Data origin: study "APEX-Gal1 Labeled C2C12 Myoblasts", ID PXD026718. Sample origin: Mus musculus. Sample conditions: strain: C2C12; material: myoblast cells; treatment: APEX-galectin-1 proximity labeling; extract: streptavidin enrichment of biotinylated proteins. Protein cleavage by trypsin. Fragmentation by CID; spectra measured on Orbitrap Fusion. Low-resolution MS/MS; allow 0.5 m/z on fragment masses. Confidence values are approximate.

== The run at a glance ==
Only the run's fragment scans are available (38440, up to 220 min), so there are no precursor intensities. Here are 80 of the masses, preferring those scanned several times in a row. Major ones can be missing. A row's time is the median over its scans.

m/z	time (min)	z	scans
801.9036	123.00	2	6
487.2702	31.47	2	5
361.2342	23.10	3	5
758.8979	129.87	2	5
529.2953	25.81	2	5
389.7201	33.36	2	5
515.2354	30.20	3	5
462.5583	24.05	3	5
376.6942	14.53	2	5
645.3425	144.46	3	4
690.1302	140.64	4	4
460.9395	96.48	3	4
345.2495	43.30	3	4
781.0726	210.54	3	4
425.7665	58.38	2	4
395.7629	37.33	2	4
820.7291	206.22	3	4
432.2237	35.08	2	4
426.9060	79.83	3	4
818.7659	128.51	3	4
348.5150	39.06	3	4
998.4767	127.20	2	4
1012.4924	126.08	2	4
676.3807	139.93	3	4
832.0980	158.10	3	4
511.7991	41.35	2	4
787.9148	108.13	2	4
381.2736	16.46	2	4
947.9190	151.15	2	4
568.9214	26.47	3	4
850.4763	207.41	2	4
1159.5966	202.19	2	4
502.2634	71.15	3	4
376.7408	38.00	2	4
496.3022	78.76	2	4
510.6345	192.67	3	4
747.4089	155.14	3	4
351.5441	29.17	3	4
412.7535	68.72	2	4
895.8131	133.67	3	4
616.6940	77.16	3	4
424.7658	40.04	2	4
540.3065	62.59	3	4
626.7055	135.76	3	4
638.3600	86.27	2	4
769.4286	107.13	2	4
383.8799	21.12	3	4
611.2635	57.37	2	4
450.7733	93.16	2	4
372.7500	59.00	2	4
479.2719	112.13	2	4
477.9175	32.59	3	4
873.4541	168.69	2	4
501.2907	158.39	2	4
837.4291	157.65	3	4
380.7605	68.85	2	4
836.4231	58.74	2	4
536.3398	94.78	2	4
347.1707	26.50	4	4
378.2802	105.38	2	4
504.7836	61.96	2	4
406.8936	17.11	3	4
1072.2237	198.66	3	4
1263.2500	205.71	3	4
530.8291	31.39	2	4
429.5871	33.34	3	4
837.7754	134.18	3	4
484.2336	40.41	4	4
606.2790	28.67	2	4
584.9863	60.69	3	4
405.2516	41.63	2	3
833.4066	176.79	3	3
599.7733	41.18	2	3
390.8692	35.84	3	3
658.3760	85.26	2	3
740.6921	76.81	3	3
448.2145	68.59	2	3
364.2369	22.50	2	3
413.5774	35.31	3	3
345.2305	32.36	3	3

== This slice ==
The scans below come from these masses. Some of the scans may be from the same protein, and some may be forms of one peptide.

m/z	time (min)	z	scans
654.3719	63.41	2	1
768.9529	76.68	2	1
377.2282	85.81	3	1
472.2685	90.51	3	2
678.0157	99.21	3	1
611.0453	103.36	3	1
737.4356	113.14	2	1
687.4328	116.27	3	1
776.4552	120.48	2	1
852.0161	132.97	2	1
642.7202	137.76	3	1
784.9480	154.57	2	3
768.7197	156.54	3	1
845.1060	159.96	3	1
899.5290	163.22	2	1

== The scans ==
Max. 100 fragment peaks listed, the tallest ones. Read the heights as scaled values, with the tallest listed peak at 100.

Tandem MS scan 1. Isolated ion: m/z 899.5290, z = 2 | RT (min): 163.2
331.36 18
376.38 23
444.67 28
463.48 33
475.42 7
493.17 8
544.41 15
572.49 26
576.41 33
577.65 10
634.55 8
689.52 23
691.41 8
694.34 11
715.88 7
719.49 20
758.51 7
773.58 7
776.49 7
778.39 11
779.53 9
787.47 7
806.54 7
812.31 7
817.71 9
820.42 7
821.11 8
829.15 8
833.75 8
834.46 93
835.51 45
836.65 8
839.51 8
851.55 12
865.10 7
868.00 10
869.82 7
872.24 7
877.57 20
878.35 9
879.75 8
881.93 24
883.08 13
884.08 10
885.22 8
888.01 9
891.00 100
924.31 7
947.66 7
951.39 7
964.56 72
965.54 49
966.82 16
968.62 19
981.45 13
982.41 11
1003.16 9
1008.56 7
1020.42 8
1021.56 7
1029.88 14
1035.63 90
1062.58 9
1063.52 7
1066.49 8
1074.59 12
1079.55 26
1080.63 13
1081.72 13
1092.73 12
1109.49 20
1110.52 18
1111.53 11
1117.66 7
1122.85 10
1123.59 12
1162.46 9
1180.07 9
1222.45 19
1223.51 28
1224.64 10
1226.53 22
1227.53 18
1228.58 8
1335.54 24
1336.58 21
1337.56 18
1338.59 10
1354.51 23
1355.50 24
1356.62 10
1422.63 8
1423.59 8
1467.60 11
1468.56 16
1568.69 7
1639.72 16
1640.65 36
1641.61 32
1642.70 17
Match: [TMT6plex]-TIQFDFQILSK[TMT6plex]
P(correct): 99%
Source protein: Integrin alpha-5 (Itga5, P11688)
Annotated peaks: 891.00 [parent-H2O^2], 834.46 [b5], 964.56 [y6], 965.54 [y6 isotope], 835.51 [b5 isotope], 463.48 [y2], 576.41 [y3], 1079.55 [y7], 572.49 [b3], 689.52 [y4], 376.38 [y1], 1226.53 [y8], 719.49 [b4], 1109.49 [b7], 331.36 [b1], 1227.53 [y8 isotope], 544.41 [a3], 981.45 [b6], 1080.63 [y7 isotope], 1467.60 [y10], 1062.58 [y7-NH3], 817.71 [y5], 1422.63 [b10], 691.41 [a4], 1423.59 [b10 isotope], 806.54 [a5], 1063.52 [y7-NH3 isotope], 947.66 [y6-NH3]

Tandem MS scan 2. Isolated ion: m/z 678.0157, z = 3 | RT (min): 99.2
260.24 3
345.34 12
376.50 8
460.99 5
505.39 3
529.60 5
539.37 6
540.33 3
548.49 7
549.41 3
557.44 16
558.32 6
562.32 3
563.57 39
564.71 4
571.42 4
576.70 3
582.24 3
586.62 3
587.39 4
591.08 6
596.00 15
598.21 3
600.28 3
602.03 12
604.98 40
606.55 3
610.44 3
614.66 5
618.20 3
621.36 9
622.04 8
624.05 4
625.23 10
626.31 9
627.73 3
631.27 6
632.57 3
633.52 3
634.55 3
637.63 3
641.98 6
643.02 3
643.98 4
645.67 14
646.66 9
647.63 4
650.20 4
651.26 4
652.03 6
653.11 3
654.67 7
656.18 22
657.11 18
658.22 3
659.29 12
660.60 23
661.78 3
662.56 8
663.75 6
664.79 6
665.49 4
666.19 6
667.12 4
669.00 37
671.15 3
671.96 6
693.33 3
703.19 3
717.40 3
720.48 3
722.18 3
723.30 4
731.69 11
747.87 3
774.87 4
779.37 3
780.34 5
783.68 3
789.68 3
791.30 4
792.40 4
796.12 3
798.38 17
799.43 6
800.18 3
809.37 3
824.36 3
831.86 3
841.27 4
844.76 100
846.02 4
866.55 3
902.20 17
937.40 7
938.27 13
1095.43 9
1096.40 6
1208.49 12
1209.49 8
Match: SAADPEGYLAHPVNAYK[TMT6plex]
P(correct): 99%
Source protein: Prolyl 4-hydroxylase subunit alpha-2 (P4ha2, Q60716)
Annotated peaks: 844.76 [y13^2], 604.98 [b12^2], 563.57 [y13^3], 902.20 [y14^2], 602.03 [y14^3], 345.34 [b4], 731.69 [y11^2], 621.36 [y9^2], 376.50 [y1], 539.37 [y2], 791.30 [b8], 610.44 [y3]

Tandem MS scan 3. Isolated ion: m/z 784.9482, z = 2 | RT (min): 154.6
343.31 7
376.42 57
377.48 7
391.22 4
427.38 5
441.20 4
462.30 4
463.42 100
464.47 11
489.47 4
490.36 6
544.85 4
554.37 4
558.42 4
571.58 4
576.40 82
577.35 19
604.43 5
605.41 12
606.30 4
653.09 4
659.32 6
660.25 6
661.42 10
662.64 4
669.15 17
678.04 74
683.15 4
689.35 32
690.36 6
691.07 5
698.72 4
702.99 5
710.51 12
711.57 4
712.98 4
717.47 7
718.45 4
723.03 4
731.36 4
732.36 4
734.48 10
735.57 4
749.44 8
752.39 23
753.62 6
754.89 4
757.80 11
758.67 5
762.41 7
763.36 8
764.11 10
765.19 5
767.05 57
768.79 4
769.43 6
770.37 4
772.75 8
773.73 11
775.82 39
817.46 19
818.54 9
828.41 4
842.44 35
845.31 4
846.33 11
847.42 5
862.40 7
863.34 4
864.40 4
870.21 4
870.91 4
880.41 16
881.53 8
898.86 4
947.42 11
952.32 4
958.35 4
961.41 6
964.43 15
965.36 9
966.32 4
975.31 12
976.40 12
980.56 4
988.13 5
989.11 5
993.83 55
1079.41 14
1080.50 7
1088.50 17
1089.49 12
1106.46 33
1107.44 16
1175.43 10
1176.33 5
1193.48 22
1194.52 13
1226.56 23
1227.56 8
Compared with scan 1, the neutral mass is about 229.16 Da lighter. The peaks in common include that scan's y1, y2, y3, y4, y5, y6, y7 and y8. Moved by the same mass: scan 1's b6 to 752.39, b7 to 880.41, b10 to 1193.48.
Match: TIQFDFQILSK[TMT6plex]
P(correct): 99%
Source protein: Integrin alpha-5 (Itga5, P11688)
Annotated peaks: 463.42 [y2], 576.40 [y3], 678.04 [y9^2], 376.42 [y1], 775.82 [parent-H2O^2], 1106.46 [b9], 689.35 [y4], 1226.56 [y8], 752.39 [b6], 1193.48 [b10], 817.46 [y5], 577.35 [y3 isotope], 1088.50 [b9-H2O], 1107.44 [b9 isotope], 880.41 [b7], 964.43 [y6], 1079.41 [y7], 1194.52 [b10 isotope], 976.40 [b8-NH3], 975.31 [b8-H2O], 464.47 [y2 isotope], 947.42 [y6-NH3], 1175.43 [b10-H2O], 734.48 [y10^2 or b6-H2O], 965.36 [y6 isotope], 818.54 [y5 isotope], 881.53 [b7 isotope], 1227.56 [y8 isotope], 1080.50 [y7 isotope], 862.40 [b7-H2O], 377.48 [y1 isotope], 690.36 [y4 isotope], 1176.33 [b10-H2O isotope], 462.30 [a4]

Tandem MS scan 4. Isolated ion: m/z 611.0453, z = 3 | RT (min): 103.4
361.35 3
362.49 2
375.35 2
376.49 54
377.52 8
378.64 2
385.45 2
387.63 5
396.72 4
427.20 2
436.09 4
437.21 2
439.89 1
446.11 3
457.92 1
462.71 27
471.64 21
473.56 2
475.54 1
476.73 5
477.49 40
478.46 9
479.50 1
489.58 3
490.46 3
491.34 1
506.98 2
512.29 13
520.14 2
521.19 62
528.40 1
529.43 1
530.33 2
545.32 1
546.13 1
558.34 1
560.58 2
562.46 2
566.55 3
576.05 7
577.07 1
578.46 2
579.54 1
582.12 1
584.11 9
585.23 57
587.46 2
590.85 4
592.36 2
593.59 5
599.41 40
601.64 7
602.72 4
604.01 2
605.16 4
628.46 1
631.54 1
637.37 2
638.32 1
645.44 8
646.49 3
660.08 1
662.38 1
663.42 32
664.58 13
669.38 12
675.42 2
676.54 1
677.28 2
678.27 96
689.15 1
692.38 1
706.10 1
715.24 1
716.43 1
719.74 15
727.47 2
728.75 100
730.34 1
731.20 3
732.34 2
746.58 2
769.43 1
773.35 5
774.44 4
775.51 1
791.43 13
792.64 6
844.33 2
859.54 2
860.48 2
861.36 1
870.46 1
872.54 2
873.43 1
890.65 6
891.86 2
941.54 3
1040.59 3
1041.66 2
Match: K[TMT6plex]LQVATAVQWTK[TMT6plex]
P(correct): 90%
Source protein: Integrin alpha-5 (Itga5, P11688)
Annotated peaks: 728.75 [b11^2], 678.27 [b10^2], 521.19 [b8^2], 585.23 [b9^2], 376.49 [y1], 599.41 [b3], 477.49 [y2], 663.42 [y3], 471.64 [b7^2 or b2], 719.74 [b11-H2O^2], 512.29 [b8-H2O^2 or b8-NH3^2], 791.43 [y4], 664.58 [y3 isotope], 669.38 [b10-H2O^2 or b10-NH3^2], 478.46 [y2 isotope], 377.52 [y1 isotope], 890.65 [y5], 436.09 [b6^2]

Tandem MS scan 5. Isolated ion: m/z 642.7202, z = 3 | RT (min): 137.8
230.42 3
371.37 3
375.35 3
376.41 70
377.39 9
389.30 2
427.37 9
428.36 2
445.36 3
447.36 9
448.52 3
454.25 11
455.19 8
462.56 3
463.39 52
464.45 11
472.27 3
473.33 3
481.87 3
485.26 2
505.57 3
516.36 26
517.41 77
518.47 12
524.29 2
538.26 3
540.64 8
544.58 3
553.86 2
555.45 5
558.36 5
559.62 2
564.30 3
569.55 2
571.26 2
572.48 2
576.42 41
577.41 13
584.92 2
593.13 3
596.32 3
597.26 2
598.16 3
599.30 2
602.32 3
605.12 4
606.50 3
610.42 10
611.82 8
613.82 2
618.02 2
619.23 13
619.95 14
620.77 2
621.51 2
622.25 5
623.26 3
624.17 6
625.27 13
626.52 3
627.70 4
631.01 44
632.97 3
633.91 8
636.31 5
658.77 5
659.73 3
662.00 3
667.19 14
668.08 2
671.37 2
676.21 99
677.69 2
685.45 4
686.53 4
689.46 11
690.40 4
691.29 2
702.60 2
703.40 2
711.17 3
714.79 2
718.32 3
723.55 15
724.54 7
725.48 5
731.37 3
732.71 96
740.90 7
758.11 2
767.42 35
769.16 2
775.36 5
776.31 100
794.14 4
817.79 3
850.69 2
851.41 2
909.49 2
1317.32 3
Against scan 1, the neutral mass is about 128.10 Da heavier. Recurring here: that scan's y1, y2, y3 and y4.
Match: K[TMT6plex]TIQFDFQILSK[TMT6plex]
P(correct): 90%
Alternative assignments: [TMT6plex]-KTIQFDFQILSK[TMT6plex] (prob. 5%)
Source protein: Integrin alpha-5 (Itga5, P11688)
Annotated peaks under the best match: 776.31 [b11^2], 676.21 [b9^2], 732.71 [b10^2], 376.41 [y1], 463.39 [y2], 576.42 [y3], 767.42 [b11-H2O^2 or b11-NH3^2], 723.55 [b10-H2O^2], 667.19 [b9-H2O^2], 577.41 [y3 isotope], 619.23 [b8^2], 464.45 [y2 isotope], 689.46 [y4], 610.42 [b8-H2O^2], 377.39 [y1 isotope], 690.40 [y4 isotope], 481.87 [b6^2], 445.36 [y2-H2O]

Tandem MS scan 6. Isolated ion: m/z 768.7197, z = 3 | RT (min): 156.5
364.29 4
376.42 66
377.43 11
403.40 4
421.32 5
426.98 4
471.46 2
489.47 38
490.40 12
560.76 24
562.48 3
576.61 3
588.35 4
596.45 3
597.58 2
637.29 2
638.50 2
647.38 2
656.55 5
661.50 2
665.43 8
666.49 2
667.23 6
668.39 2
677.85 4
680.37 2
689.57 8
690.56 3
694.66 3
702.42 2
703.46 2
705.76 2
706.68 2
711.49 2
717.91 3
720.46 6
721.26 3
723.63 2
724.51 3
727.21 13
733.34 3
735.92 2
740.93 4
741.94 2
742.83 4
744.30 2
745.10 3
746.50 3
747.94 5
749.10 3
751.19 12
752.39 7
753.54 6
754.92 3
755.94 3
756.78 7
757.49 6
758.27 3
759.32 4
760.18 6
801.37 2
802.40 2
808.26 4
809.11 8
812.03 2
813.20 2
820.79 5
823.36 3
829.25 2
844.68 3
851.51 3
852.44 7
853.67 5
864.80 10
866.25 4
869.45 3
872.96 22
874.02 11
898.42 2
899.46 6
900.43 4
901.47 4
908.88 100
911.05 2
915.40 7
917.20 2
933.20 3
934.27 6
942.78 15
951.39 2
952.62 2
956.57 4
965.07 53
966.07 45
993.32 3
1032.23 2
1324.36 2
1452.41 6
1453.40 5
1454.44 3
Match: EYQPFSLQC[Carbamidomethyl]EAVYEALK[TMT6plex]
P(correct): 99%
Source protein: Integrin alpha-5 (Itga5, P11688)
Annotated peaks: 908.88 [b15^2], 376.42 [y1], 965.07 [b16^2], 489.47 [y2], 872.96 [b14^2], 942.78 [y14^2], 727.21 [b12^2], 490.40 [y2 isotope], 377.43 [y1 isotope], 689.57 [y4], 665.43 [b5], 720.46 [y10^2], 421.32 [b3], 656.55 [y9^2], 690.56 [y4 isotope], 666.49 [b5 isotope], 471.46 [y2-H2O]

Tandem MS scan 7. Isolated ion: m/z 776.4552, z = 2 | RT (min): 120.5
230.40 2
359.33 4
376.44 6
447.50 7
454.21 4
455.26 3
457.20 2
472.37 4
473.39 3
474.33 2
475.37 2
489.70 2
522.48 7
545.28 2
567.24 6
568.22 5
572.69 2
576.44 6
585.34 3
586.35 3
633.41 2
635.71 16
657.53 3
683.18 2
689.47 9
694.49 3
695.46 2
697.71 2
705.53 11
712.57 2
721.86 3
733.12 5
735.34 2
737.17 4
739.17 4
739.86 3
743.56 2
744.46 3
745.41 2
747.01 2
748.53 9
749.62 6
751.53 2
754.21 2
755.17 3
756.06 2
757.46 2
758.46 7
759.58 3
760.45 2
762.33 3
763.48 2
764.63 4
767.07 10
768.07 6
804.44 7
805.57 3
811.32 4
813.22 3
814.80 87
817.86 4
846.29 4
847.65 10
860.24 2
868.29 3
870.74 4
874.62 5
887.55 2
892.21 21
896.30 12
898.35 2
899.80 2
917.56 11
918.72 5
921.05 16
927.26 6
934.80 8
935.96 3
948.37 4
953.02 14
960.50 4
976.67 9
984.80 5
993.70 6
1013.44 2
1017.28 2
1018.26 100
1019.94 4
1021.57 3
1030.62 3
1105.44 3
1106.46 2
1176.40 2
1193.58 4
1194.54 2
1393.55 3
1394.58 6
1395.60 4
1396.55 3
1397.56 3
Match: [TMT6plex]-EYILVEEAK[TMT6plex]
P(correct): 99%
Source protein: Prolyl 4-hydroxylase subunit alpha-2 (P4ha2, Q60716)
Annotated peaks: 917.56 [y6], 705.53 [y4], 767.07 [parent-H2O^2], 847.65 [b5], 976.67 [b6], 748.53 [b4], 522.48 [b2], 447.50 [y2], 376.44 [y1], 576.44 [y3], 749.62 [b4 isotope], 918.72 [y6 isotope]

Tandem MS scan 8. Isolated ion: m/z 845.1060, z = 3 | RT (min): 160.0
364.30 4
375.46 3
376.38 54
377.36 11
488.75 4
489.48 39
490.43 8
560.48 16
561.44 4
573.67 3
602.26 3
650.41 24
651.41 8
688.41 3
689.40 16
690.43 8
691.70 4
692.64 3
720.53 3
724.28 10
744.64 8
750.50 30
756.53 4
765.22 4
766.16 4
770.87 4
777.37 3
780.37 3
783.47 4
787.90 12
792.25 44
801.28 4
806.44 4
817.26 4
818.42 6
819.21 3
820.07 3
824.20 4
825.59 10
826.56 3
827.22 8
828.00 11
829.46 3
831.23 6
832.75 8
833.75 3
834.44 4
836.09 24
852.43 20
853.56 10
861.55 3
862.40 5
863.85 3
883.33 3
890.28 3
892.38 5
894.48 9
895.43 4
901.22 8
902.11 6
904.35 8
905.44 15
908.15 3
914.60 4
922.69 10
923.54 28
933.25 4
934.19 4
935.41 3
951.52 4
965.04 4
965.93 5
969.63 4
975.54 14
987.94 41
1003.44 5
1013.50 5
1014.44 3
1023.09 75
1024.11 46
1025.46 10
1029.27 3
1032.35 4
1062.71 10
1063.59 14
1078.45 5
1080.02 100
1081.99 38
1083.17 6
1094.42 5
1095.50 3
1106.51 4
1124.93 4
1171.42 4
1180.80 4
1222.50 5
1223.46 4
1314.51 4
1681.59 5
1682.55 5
Compared with scan 6, this peptide measures about 229.16 Da heavier. Shared peaks include scan 6's y1, y2, y4 and y10^2. Shifted by that mass, divided by the ion's charge: that scan's b3 to 650.41, b5 to 894.48, b14^2 to 987.94, b15^2 to 1023.09, b16^2 to 1080.02.
Match: [TMT6plex]-EYQPFSLQC[Carbamidomethyl]EAVYEALK[TMT6plex]
P(correct): 99%
Source protein: Integrin alpha-5 (Itga5, P11688)
Annotated peaks: 1080.02 [b16^2], 1023.09 [b15^2], 376.38 [y1], 792.25 [b11^2], 987.94 [b14^2], 489.48 [y2], 650.41 [b3], 852.43 [y5], 560.48 [y3], 689.40 [y4], 377.36 [y1 isotope], 853.56 [y5 isotope], 894.48 [b5], 651.41 [b3 isotope], 490.43 [y2 isotope], 690.43 [y4 isotope], 561.44 [y3 isotope], 895.43 [b5 isotope], 756.53 [b10^2], 720.53 [y10^2]

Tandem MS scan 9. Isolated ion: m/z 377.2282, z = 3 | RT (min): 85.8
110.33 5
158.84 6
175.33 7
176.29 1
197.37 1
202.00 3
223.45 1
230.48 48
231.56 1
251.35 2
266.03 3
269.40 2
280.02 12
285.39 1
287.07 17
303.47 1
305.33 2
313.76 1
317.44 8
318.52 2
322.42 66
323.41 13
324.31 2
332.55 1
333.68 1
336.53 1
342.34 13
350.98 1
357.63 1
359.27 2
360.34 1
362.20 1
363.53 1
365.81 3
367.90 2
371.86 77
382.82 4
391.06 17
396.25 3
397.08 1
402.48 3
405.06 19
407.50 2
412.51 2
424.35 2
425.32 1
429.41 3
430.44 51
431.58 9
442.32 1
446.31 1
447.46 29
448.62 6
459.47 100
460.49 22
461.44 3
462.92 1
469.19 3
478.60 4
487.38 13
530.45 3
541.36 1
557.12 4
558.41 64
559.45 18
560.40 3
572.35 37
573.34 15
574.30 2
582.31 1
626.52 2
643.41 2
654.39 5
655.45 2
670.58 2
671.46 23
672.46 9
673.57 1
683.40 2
Match: [TMT6plex]-SLQLHFR
P(correct): 98%
Source protein: Integrin alpha-5 (Itga5, P11688)
Annotated peaks: 459.47 [y3], 322.42 [y2], 558.41 [b3], 430.44 [b2], 230.48 [y3^2], 572.35 [y4], 671.46 [b4], 460.49 [y3 isotope], 405.06 [b5^2], 559.45 [b3 isotope], 287.07 [y4^2], 573.34 [y4 isotope], 280.02 [b3^2], 431.58 [b2 isotope], 672.46 [b4 isotope], 317.44 [b1], 175.33 [y1], 110.33 [immonium H], 478.60 [b6^2], 402.48 [a2], 530.45 [a3], 412.51 [b2-H2O], 305.33 [y2-NH3]

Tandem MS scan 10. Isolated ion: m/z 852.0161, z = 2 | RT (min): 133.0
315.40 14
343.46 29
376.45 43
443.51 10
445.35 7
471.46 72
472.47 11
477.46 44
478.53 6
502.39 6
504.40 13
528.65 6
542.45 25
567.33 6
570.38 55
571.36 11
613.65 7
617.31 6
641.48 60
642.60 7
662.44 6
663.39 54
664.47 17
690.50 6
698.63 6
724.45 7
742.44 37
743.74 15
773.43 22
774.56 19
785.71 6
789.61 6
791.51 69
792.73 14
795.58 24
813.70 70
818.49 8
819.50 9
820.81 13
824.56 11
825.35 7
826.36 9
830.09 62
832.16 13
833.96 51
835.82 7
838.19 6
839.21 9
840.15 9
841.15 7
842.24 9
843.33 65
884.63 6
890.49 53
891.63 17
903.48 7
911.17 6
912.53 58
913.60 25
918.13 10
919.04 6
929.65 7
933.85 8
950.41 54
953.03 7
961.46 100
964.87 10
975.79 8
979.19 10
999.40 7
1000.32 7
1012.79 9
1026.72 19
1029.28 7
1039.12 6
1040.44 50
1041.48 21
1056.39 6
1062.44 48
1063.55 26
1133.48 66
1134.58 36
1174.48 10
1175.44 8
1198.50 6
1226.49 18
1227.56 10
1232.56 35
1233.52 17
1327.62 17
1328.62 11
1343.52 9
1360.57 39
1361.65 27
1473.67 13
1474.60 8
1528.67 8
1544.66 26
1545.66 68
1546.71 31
Compared with scan 4, the neutral mass is about 128.10 Da lighter. The peaks in common include scan 4's y1, y2, y3, y4 and y5. Moved by the same mass: scan 4's b3 to 471.46 (b2 here).
Match: [TMT6plex]-LQVATAVQWTK[TMT6plex]
P(correct): 99%
Source protein: Integrin alpha-5 (Itga5, P11688)
Annotated peaks: 961.46 [y6], 471.46 [b2], 813.70 [b6], 791.51 [y4], 1133.48 [y8], 843.33 [parent-H2O^2], 641.48 [b4], 912.53 [b7], 570.38 [b3], 663.39 [y3], 890.49 [y5], 1040.44 [b8], 1062.44 [y7], 477.46 [y2], 376.45 [y1], 1360.57 [y10], 742.44 [b5], 1134.58 [y8 isotope], 1232.56 [y9], 343.46 [b1], 1361.65 [y10 isotope], 1063.55 [y7 isotope], 542.45 [a3], 913.60 [b7 isotope], 795.58 [b6-H2O], 773.43 [y4-H2O], 1041.48 [b8 isotope], 664.47 [y3 isotope], 1233.52 [y9 isotope], 1327.62 [b10], 891.63 [y5 isotope], 315.40 [a1], 571.36 [b3 isotope], 472.47 [b2 isotope], 1328.62 [b10 isotope], 724.45 [b5-H2O], 642.60 [b4 isotope], 478.53 [y2 isotope], 884.63 [a7], 567.33 [y8^2]

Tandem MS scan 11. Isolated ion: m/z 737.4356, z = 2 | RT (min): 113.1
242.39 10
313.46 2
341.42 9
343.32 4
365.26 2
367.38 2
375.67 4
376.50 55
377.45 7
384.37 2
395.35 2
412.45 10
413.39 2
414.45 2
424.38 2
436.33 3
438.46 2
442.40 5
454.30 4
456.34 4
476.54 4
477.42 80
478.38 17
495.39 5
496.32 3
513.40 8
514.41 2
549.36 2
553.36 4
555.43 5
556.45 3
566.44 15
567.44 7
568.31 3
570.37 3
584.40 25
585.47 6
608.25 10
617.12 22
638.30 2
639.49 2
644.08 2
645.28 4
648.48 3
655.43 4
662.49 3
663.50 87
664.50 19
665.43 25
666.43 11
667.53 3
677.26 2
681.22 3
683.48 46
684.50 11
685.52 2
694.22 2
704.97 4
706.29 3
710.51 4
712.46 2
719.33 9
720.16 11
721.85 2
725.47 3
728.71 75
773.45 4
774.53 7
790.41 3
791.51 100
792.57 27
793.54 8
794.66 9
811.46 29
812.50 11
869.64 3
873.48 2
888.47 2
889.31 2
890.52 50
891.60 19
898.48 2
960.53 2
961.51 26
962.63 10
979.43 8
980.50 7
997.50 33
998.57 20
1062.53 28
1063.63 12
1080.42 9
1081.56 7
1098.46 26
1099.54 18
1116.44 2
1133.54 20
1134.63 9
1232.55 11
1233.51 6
Against scan 10, this peptide measures about 229.16 Da lighter. Shared peaks include that scan's y2, y3, y4, y5, y6, y7, y8 and y9. Shifted by that mass: scan 10's b2 to 242.39, b3 to 341.42, b4 to 412.45, b5 to 513.40, b6 to 584.40.
Match: LQVATAVQWTK[TMT6plex]
P(correct): 99%
Source protein: Integrin alpha-5 (Itga5, P11688)
Annotated peaks: 791.51 [y4], 663.50 [y3], 477.42 [y2], 728.71 [parent-H2O^2], 376.50 [y1], 890.52 [y5], 683.48 [b7], 997.50 [b9], 811.46 [b8], 1062.53 [y7], 792.57 [y4 isotope], 961.51 [y6], 1098.46 [b10], 665.43 [b7-H2O], 584.40 [b6], 617.12 [y9^2], 998.57 [b9 isotope], 1133.54 [y8], 891.60 [y5 isotope], 664.50 [y3 isotope], 1099.54 [b10 isotope], 478.38 [y2 isotope], 566.44 [b6-H2O], 1063.63 [y7 isotope], 666.43 [b7-H2O isotope], 684.50 [b7 isotope], 1232.55 [y9], 812.50 [b8 isotope], 962.63 [y6 isotope], 412.45 [b4], 242.39 [b2], 341.42 [b3], 1134.63 [y8 isotope], 513.40 [b5], 979.43 [b9-H2O], 377.45 [y1 isotope], 1233.51 [y9 isotope], 585.47 [b6 isotope], 495.39 [b5-H2O], 773.45 [y4-H2O], 655.43 [a7], 514.41 [b5 isotope], 873.48 [y5-NH3], 413.39 [b4 isotope]

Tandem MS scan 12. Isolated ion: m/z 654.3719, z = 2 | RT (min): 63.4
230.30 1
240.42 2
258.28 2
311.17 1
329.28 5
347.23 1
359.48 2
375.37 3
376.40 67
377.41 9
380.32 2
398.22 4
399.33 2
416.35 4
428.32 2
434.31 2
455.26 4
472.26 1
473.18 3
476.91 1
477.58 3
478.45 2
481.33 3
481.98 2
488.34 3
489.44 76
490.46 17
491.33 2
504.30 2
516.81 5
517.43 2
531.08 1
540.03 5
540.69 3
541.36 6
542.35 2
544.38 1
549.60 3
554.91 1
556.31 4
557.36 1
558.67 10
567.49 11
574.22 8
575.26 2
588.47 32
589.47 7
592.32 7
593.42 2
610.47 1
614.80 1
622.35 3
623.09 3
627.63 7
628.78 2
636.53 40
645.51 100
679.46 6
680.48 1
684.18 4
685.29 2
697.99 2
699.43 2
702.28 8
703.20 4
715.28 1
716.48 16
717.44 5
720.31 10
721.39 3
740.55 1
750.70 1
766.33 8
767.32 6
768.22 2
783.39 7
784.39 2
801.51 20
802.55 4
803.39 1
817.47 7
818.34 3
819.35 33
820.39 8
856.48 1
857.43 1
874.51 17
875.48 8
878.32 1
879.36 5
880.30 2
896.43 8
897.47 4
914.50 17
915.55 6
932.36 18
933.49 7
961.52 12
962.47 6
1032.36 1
Match: SSTASGTQVLK[TMT6plex]
P(correct): 99%
Source protein: Integrin alpha-5 (Itga5, P11688)
Annotated peaks: 645.51 [parent-H2O^2], 489.44 [y2], 376.40 [y1], 819.35 [b9], 588.47 [y3], 932.36 [b10], 490.46 [y2 isotope], 874.51 [y6], 914.50 [b10-H2O], 716.48 [y4], 961.52 [y7], 567.49 [y9^2], 720.31 [b8], 377.41 [y1 isotope], 702.28 [b8-H2O], 820.39 [b9 isotope], 875.48 [y6 isotope], 574.22 [b7-H2O], 817.47 [y5], 589.47 [y3 isotope], 933.49 [b10 isotope], 592.32 [b7], 962.47 [y7 isotope], 717.44 [y4 isotope], 516.81 [y8^2], 721.39 [b8 isotope], 818.34 [y5 isotope], 473.18 [b6-H2O], 434.31 [b5], 593.42 [b7 isotope], 575.26 [b7-H2O isotope]

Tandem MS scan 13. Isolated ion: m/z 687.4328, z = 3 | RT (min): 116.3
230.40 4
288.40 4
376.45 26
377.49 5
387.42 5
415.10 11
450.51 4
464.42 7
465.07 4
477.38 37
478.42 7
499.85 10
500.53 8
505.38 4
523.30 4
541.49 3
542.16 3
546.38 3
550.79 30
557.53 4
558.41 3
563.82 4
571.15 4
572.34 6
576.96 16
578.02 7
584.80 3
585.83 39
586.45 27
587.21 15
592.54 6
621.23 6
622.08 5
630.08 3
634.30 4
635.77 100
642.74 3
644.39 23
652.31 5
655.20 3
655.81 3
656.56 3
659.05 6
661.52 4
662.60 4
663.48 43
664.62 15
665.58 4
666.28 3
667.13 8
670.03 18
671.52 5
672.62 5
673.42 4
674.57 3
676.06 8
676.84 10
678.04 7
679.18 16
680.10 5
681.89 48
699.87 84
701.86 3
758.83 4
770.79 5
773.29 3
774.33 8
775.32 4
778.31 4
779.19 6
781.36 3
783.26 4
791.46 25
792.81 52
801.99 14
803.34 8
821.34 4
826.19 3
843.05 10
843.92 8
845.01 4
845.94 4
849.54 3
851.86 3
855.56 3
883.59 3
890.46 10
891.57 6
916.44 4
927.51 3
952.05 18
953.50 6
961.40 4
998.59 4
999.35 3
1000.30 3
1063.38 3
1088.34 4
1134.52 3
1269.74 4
Relative to scan 4, the neutral mass is about 229.16 Da heavier. The peaks in common include scan 4's y1, y2, y3, y4 and y5. Moved by the same mass, divided by the ion's charge: that scan's b6^2 to 550.79, b8^2 to 635.77, b9^2 to 699.87, b10^2 to 792.81, b11^2 to 843.05.
Match: [TMT6plex]-K[TMT6plex]LQVATAVQWTK[TMT6plex]
P(correct): 99%
Source protein: Integrin alpha-5 (Itga5, P11688)
Annotated peaks: 635.77 [b8^2], 699.87 [b9^2], 792.81 [b10^2], 681.89 [parent-H2O^3], 663.48 [y3], 585.83 [b7^2], 477.38 [y2], 550.79 [b6^2], 376.45 [y1], 791.46 [y4], 576.96 [b7-H2O^2], 664.62 [y3 isotope], 415.10 [b3^2], 843.05 [b11^2], 890.46 [y5], 499.85 [b5^2], 478.42 [y2 isotope], 891.57 [y5 isotope], 377.49 [y1 isotope], 998.59 [b5], 1269.74 [b8]

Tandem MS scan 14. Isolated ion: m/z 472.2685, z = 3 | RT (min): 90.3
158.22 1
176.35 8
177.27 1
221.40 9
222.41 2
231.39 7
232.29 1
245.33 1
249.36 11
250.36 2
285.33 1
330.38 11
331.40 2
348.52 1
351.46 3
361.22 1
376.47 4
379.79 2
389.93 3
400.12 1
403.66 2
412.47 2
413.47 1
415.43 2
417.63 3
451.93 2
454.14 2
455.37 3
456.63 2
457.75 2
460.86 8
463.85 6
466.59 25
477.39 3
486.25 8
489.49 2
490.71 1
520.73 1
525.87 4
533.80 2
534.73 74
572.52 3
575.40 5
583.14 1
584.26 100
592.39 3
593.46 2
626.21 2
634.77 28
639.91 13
Match: FTVPHLQDTK[TMT6plex]
P(correct): 99%
Source protein: Integrin alpha-5 (Itga5, P11688)
Annotated peaks: 584.26 [y8^2], 534.73 [y7^2], 634.77 [y9^2], 466.59 [parent-H2O^3], 249.36 [b2], 330.38 [b3-H2O], 221.40 [a2], 486.25 [y6^2], 460.86 [b8-H2O^2], 376.47 [y1], 477.39 [y2], 592.39 [y3]

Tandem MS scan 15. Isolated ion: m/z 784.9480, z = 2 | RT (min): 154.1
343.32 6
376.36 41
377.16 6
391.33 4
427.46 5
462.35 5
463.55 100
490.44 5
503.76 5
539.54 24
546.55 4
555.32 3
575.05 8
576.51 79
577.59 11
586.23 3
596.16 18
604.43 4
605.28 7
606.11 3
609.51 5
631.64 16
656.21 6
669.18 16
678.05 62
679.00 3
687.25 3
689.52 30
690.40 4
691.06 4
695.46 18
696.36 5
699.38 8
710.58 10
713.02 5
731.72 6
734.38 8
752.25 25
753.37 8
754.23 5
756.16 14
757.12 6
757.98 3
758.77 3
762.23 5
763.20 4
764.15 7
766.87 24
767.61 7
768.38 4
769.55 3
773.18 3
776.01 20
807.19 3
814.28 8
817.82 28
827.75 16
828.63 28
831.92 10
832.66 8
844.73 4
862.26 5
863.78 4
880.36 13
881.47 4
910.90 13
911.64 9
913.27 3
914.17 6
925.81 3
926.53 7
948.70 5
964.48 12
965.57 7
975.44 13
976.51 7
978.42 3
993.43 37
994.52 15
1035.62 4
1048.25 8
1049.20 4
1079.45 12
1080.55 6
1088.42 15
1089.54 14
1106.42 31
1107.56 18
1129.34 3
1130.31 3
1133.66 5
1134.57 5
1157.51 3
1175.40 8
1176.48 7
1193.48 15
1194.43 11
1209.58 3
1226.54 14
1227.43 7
The same precursor as scan 3 and at about the same time. The peaks in common include that scan's y1, y2, y3, y4, y6, y7, y8 and y9^2.
Match: TIQFDFQILSK[TMT6plex]
P(correct): 99%
Source protein: Integrin alpha-5 (Itga5, P11688)
Annotated peaks: 463.55 [y2], 576.51 [y3], 678.05 [y9^2], 376.36 [y1], 993.43 [b8], 1106.42 [b9], 689.52 [y4], 752.25 [b6], 776.01 [parent-H2O^2], 1107.56 [b9 isotope], 994.52 [b8 isotope], 1088.42 [b9-H2O], 1193.48 [b10], 1226.54 [y8], 975.44 [b8-H2O], 880.36 [b7], 964.48 [y6], 1079.45 [y7], 1194.43 [b10 isotope], 577.59 [y3 isotope], 734.38 [b6-H2O or y10^2], 753.37 [b6 isotope], 605.28 [b5], 1227.43 [y8 isotope], 1080.55 [y7 isotope], 343.32 [b3], 377.16 [y1 isotope], 462.35 [a4], 881.47 [b7 isotope], 690.40 [y4 isotope], 606.11 [b5 isotope]

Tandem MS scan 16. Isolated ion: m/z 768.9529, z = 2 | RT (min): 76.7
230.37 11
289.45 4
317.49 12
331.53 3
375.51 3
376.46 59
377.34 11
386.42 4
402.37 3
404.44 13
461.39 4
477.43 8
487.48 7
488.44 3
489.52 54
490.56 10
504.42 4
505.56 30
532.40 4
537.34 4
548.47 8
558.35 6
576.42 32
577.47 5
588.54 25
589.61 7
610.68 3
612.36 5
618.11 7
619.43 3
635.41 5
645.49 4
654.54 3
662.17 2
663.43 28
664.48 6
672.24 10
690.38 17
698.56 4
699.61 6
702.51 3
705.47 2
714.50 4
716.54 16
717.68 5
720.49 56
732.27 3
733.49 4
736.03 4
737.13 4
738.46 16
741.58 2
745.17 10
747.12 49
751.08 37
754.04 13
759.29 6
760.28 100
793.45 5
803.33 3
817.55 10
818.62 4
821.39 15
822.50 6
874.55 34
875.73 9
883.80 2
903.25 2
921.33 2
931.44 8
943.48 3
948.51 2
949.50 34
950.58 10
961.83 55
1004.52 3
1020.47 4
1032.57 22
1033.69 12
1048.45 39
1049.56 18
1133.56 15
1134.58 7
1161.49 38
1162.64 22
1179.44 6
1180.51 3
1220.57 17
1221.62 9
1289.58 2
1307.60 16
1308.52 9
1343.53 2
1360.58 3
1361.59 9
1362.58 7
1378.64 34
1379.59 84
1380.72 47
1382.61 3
Relative to scan 12, this peptide measures about 229.16 Da heavier. The peaks in common include that scan's y2, y3, y4, y5, y6 and y7. Moved by the same mass: that scan's b5 to 663.43, b7 to 821.39, b8 to 949.50, b9 to 1048.45, b10 to 1161.49.
Match: [TMT6plex]-SSTASGTQVLK[TMT6plex]
P(correct): 99%
Source protein: Integrin alpha-5 (Itga5, P11688)
Annotated peaks: 760.28 [parent-H2O^2], 376.46 [y1 or a2], 720.49 [b6], 961.83 [y7], 489.52 [y2], 1048.45 [b9], 1161.49 [b10], 949.50 [b8], 874.55 [y6], 576.42 [b4], 505.56 [b3], 663.43 [b5], 588.54 [y3], 1162.64 [b10 isotope], 1032.57 [y8], 1049.56 [b9 isotope], 1220.57 [y10], 716.54 [y4], 821.39 [b7], 1133.56 [y9], 404.44 [b2], 1033.69 [y8 isotope], 317.49 [b1], 817.55 [y5], 490.56 [y2 isotope], 950.58 [b8 isotope], 875.73 [y6 isotope], 1221.62 [y10 isotope], 477.43 [a3], 931.44 [b8-H2O], 548.47 [a4], 1134.58 [y9 isotope], 487.48 [b3-H2O], 589.61 [y3 isotope], 558.35 [b4-H2O], 664.48 [b5 isotope], 699.61 [y4-NH3], 822.50 [b7 isotope], 635.41 [a5], 577.47 [b4 isotope], 717.68 [y4 isotope], 645.49 [b5-H2O], 818.62 [y5 isotope], 386.42 [b2-H2O], 698.56 [y4-H2O], 702.51 [b6-H2O], 803.33 [b7-H2O]

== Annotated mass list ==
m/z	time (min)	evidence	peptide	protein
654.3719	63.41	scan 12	SSTASGTQVLK[TMT6plex]	Itga5
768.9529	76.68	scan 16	[TMT6plex]-SSTASGTQVLK[TMT6plex]	Itga5
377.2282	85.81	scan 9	[TMT6plex]-SLQLHFR	Itga5
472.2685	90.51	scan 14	FTVPHLQDTK[TMT6plex]	Itga5
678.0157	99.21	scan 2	SAADPEGYLAHPVNAYK[TMT6plex]	P4ha2
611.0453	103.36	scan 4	K[TMT6plex]LQVATAVQWTK[TMT6plex]	Itga5
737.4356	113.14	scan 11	LQVATAVQWTK[TMT6plex]	Itga5
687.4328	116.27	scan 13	[TMT6plex]-K[TMT6plex]LQVATAVQWTK[TMT6plex]	Itga5
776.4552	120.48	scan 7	[TMT6plex]-EYILVEEAK[TMT6plex]	P4ha2
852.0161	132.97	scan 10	[TMT6plex]-LQVATAVQWTK[TMT6plex]	Itga5
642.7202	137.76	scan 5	K[TMT6plex]TIQFDFQILSK[TMT6plex] (site uncertain)	Itga5
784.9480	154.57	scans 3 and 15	TIQFDFQILSK[TMT6plex]	Itga5
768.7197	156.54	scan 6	EYQPFSLQC[Carbamidomethyl]EAVYEALK[TMT6plex]	Itga5
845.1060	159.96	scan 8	[TMT6plex]-EYQPFSLQC[Carbamidomethyl]EAVYEALK[TMT6plex]	Itga5
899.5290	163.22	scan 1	[TMT6plex]-TIQFDFQILSK[TMT6plex]	Itga5

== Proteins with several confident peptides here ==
- Scans 1, 3, 4, 5, 6, 8, 9, 10, 11, 12, 13, 14, 15 and 16: 8 peptides of Integrin alpha-5 (Itga5, P11688). These scans cover residues 752-773, 904-914, 937-943, 953-969 and 983-994 of its 1053 residues.
- Scans 2 and 7: 2 peptides of Prolyl 4-hydroxylase subunit alpha-2 (P4ha2, Q60716). These scans cover residues 48-56 and 74-90 of its 537 residues.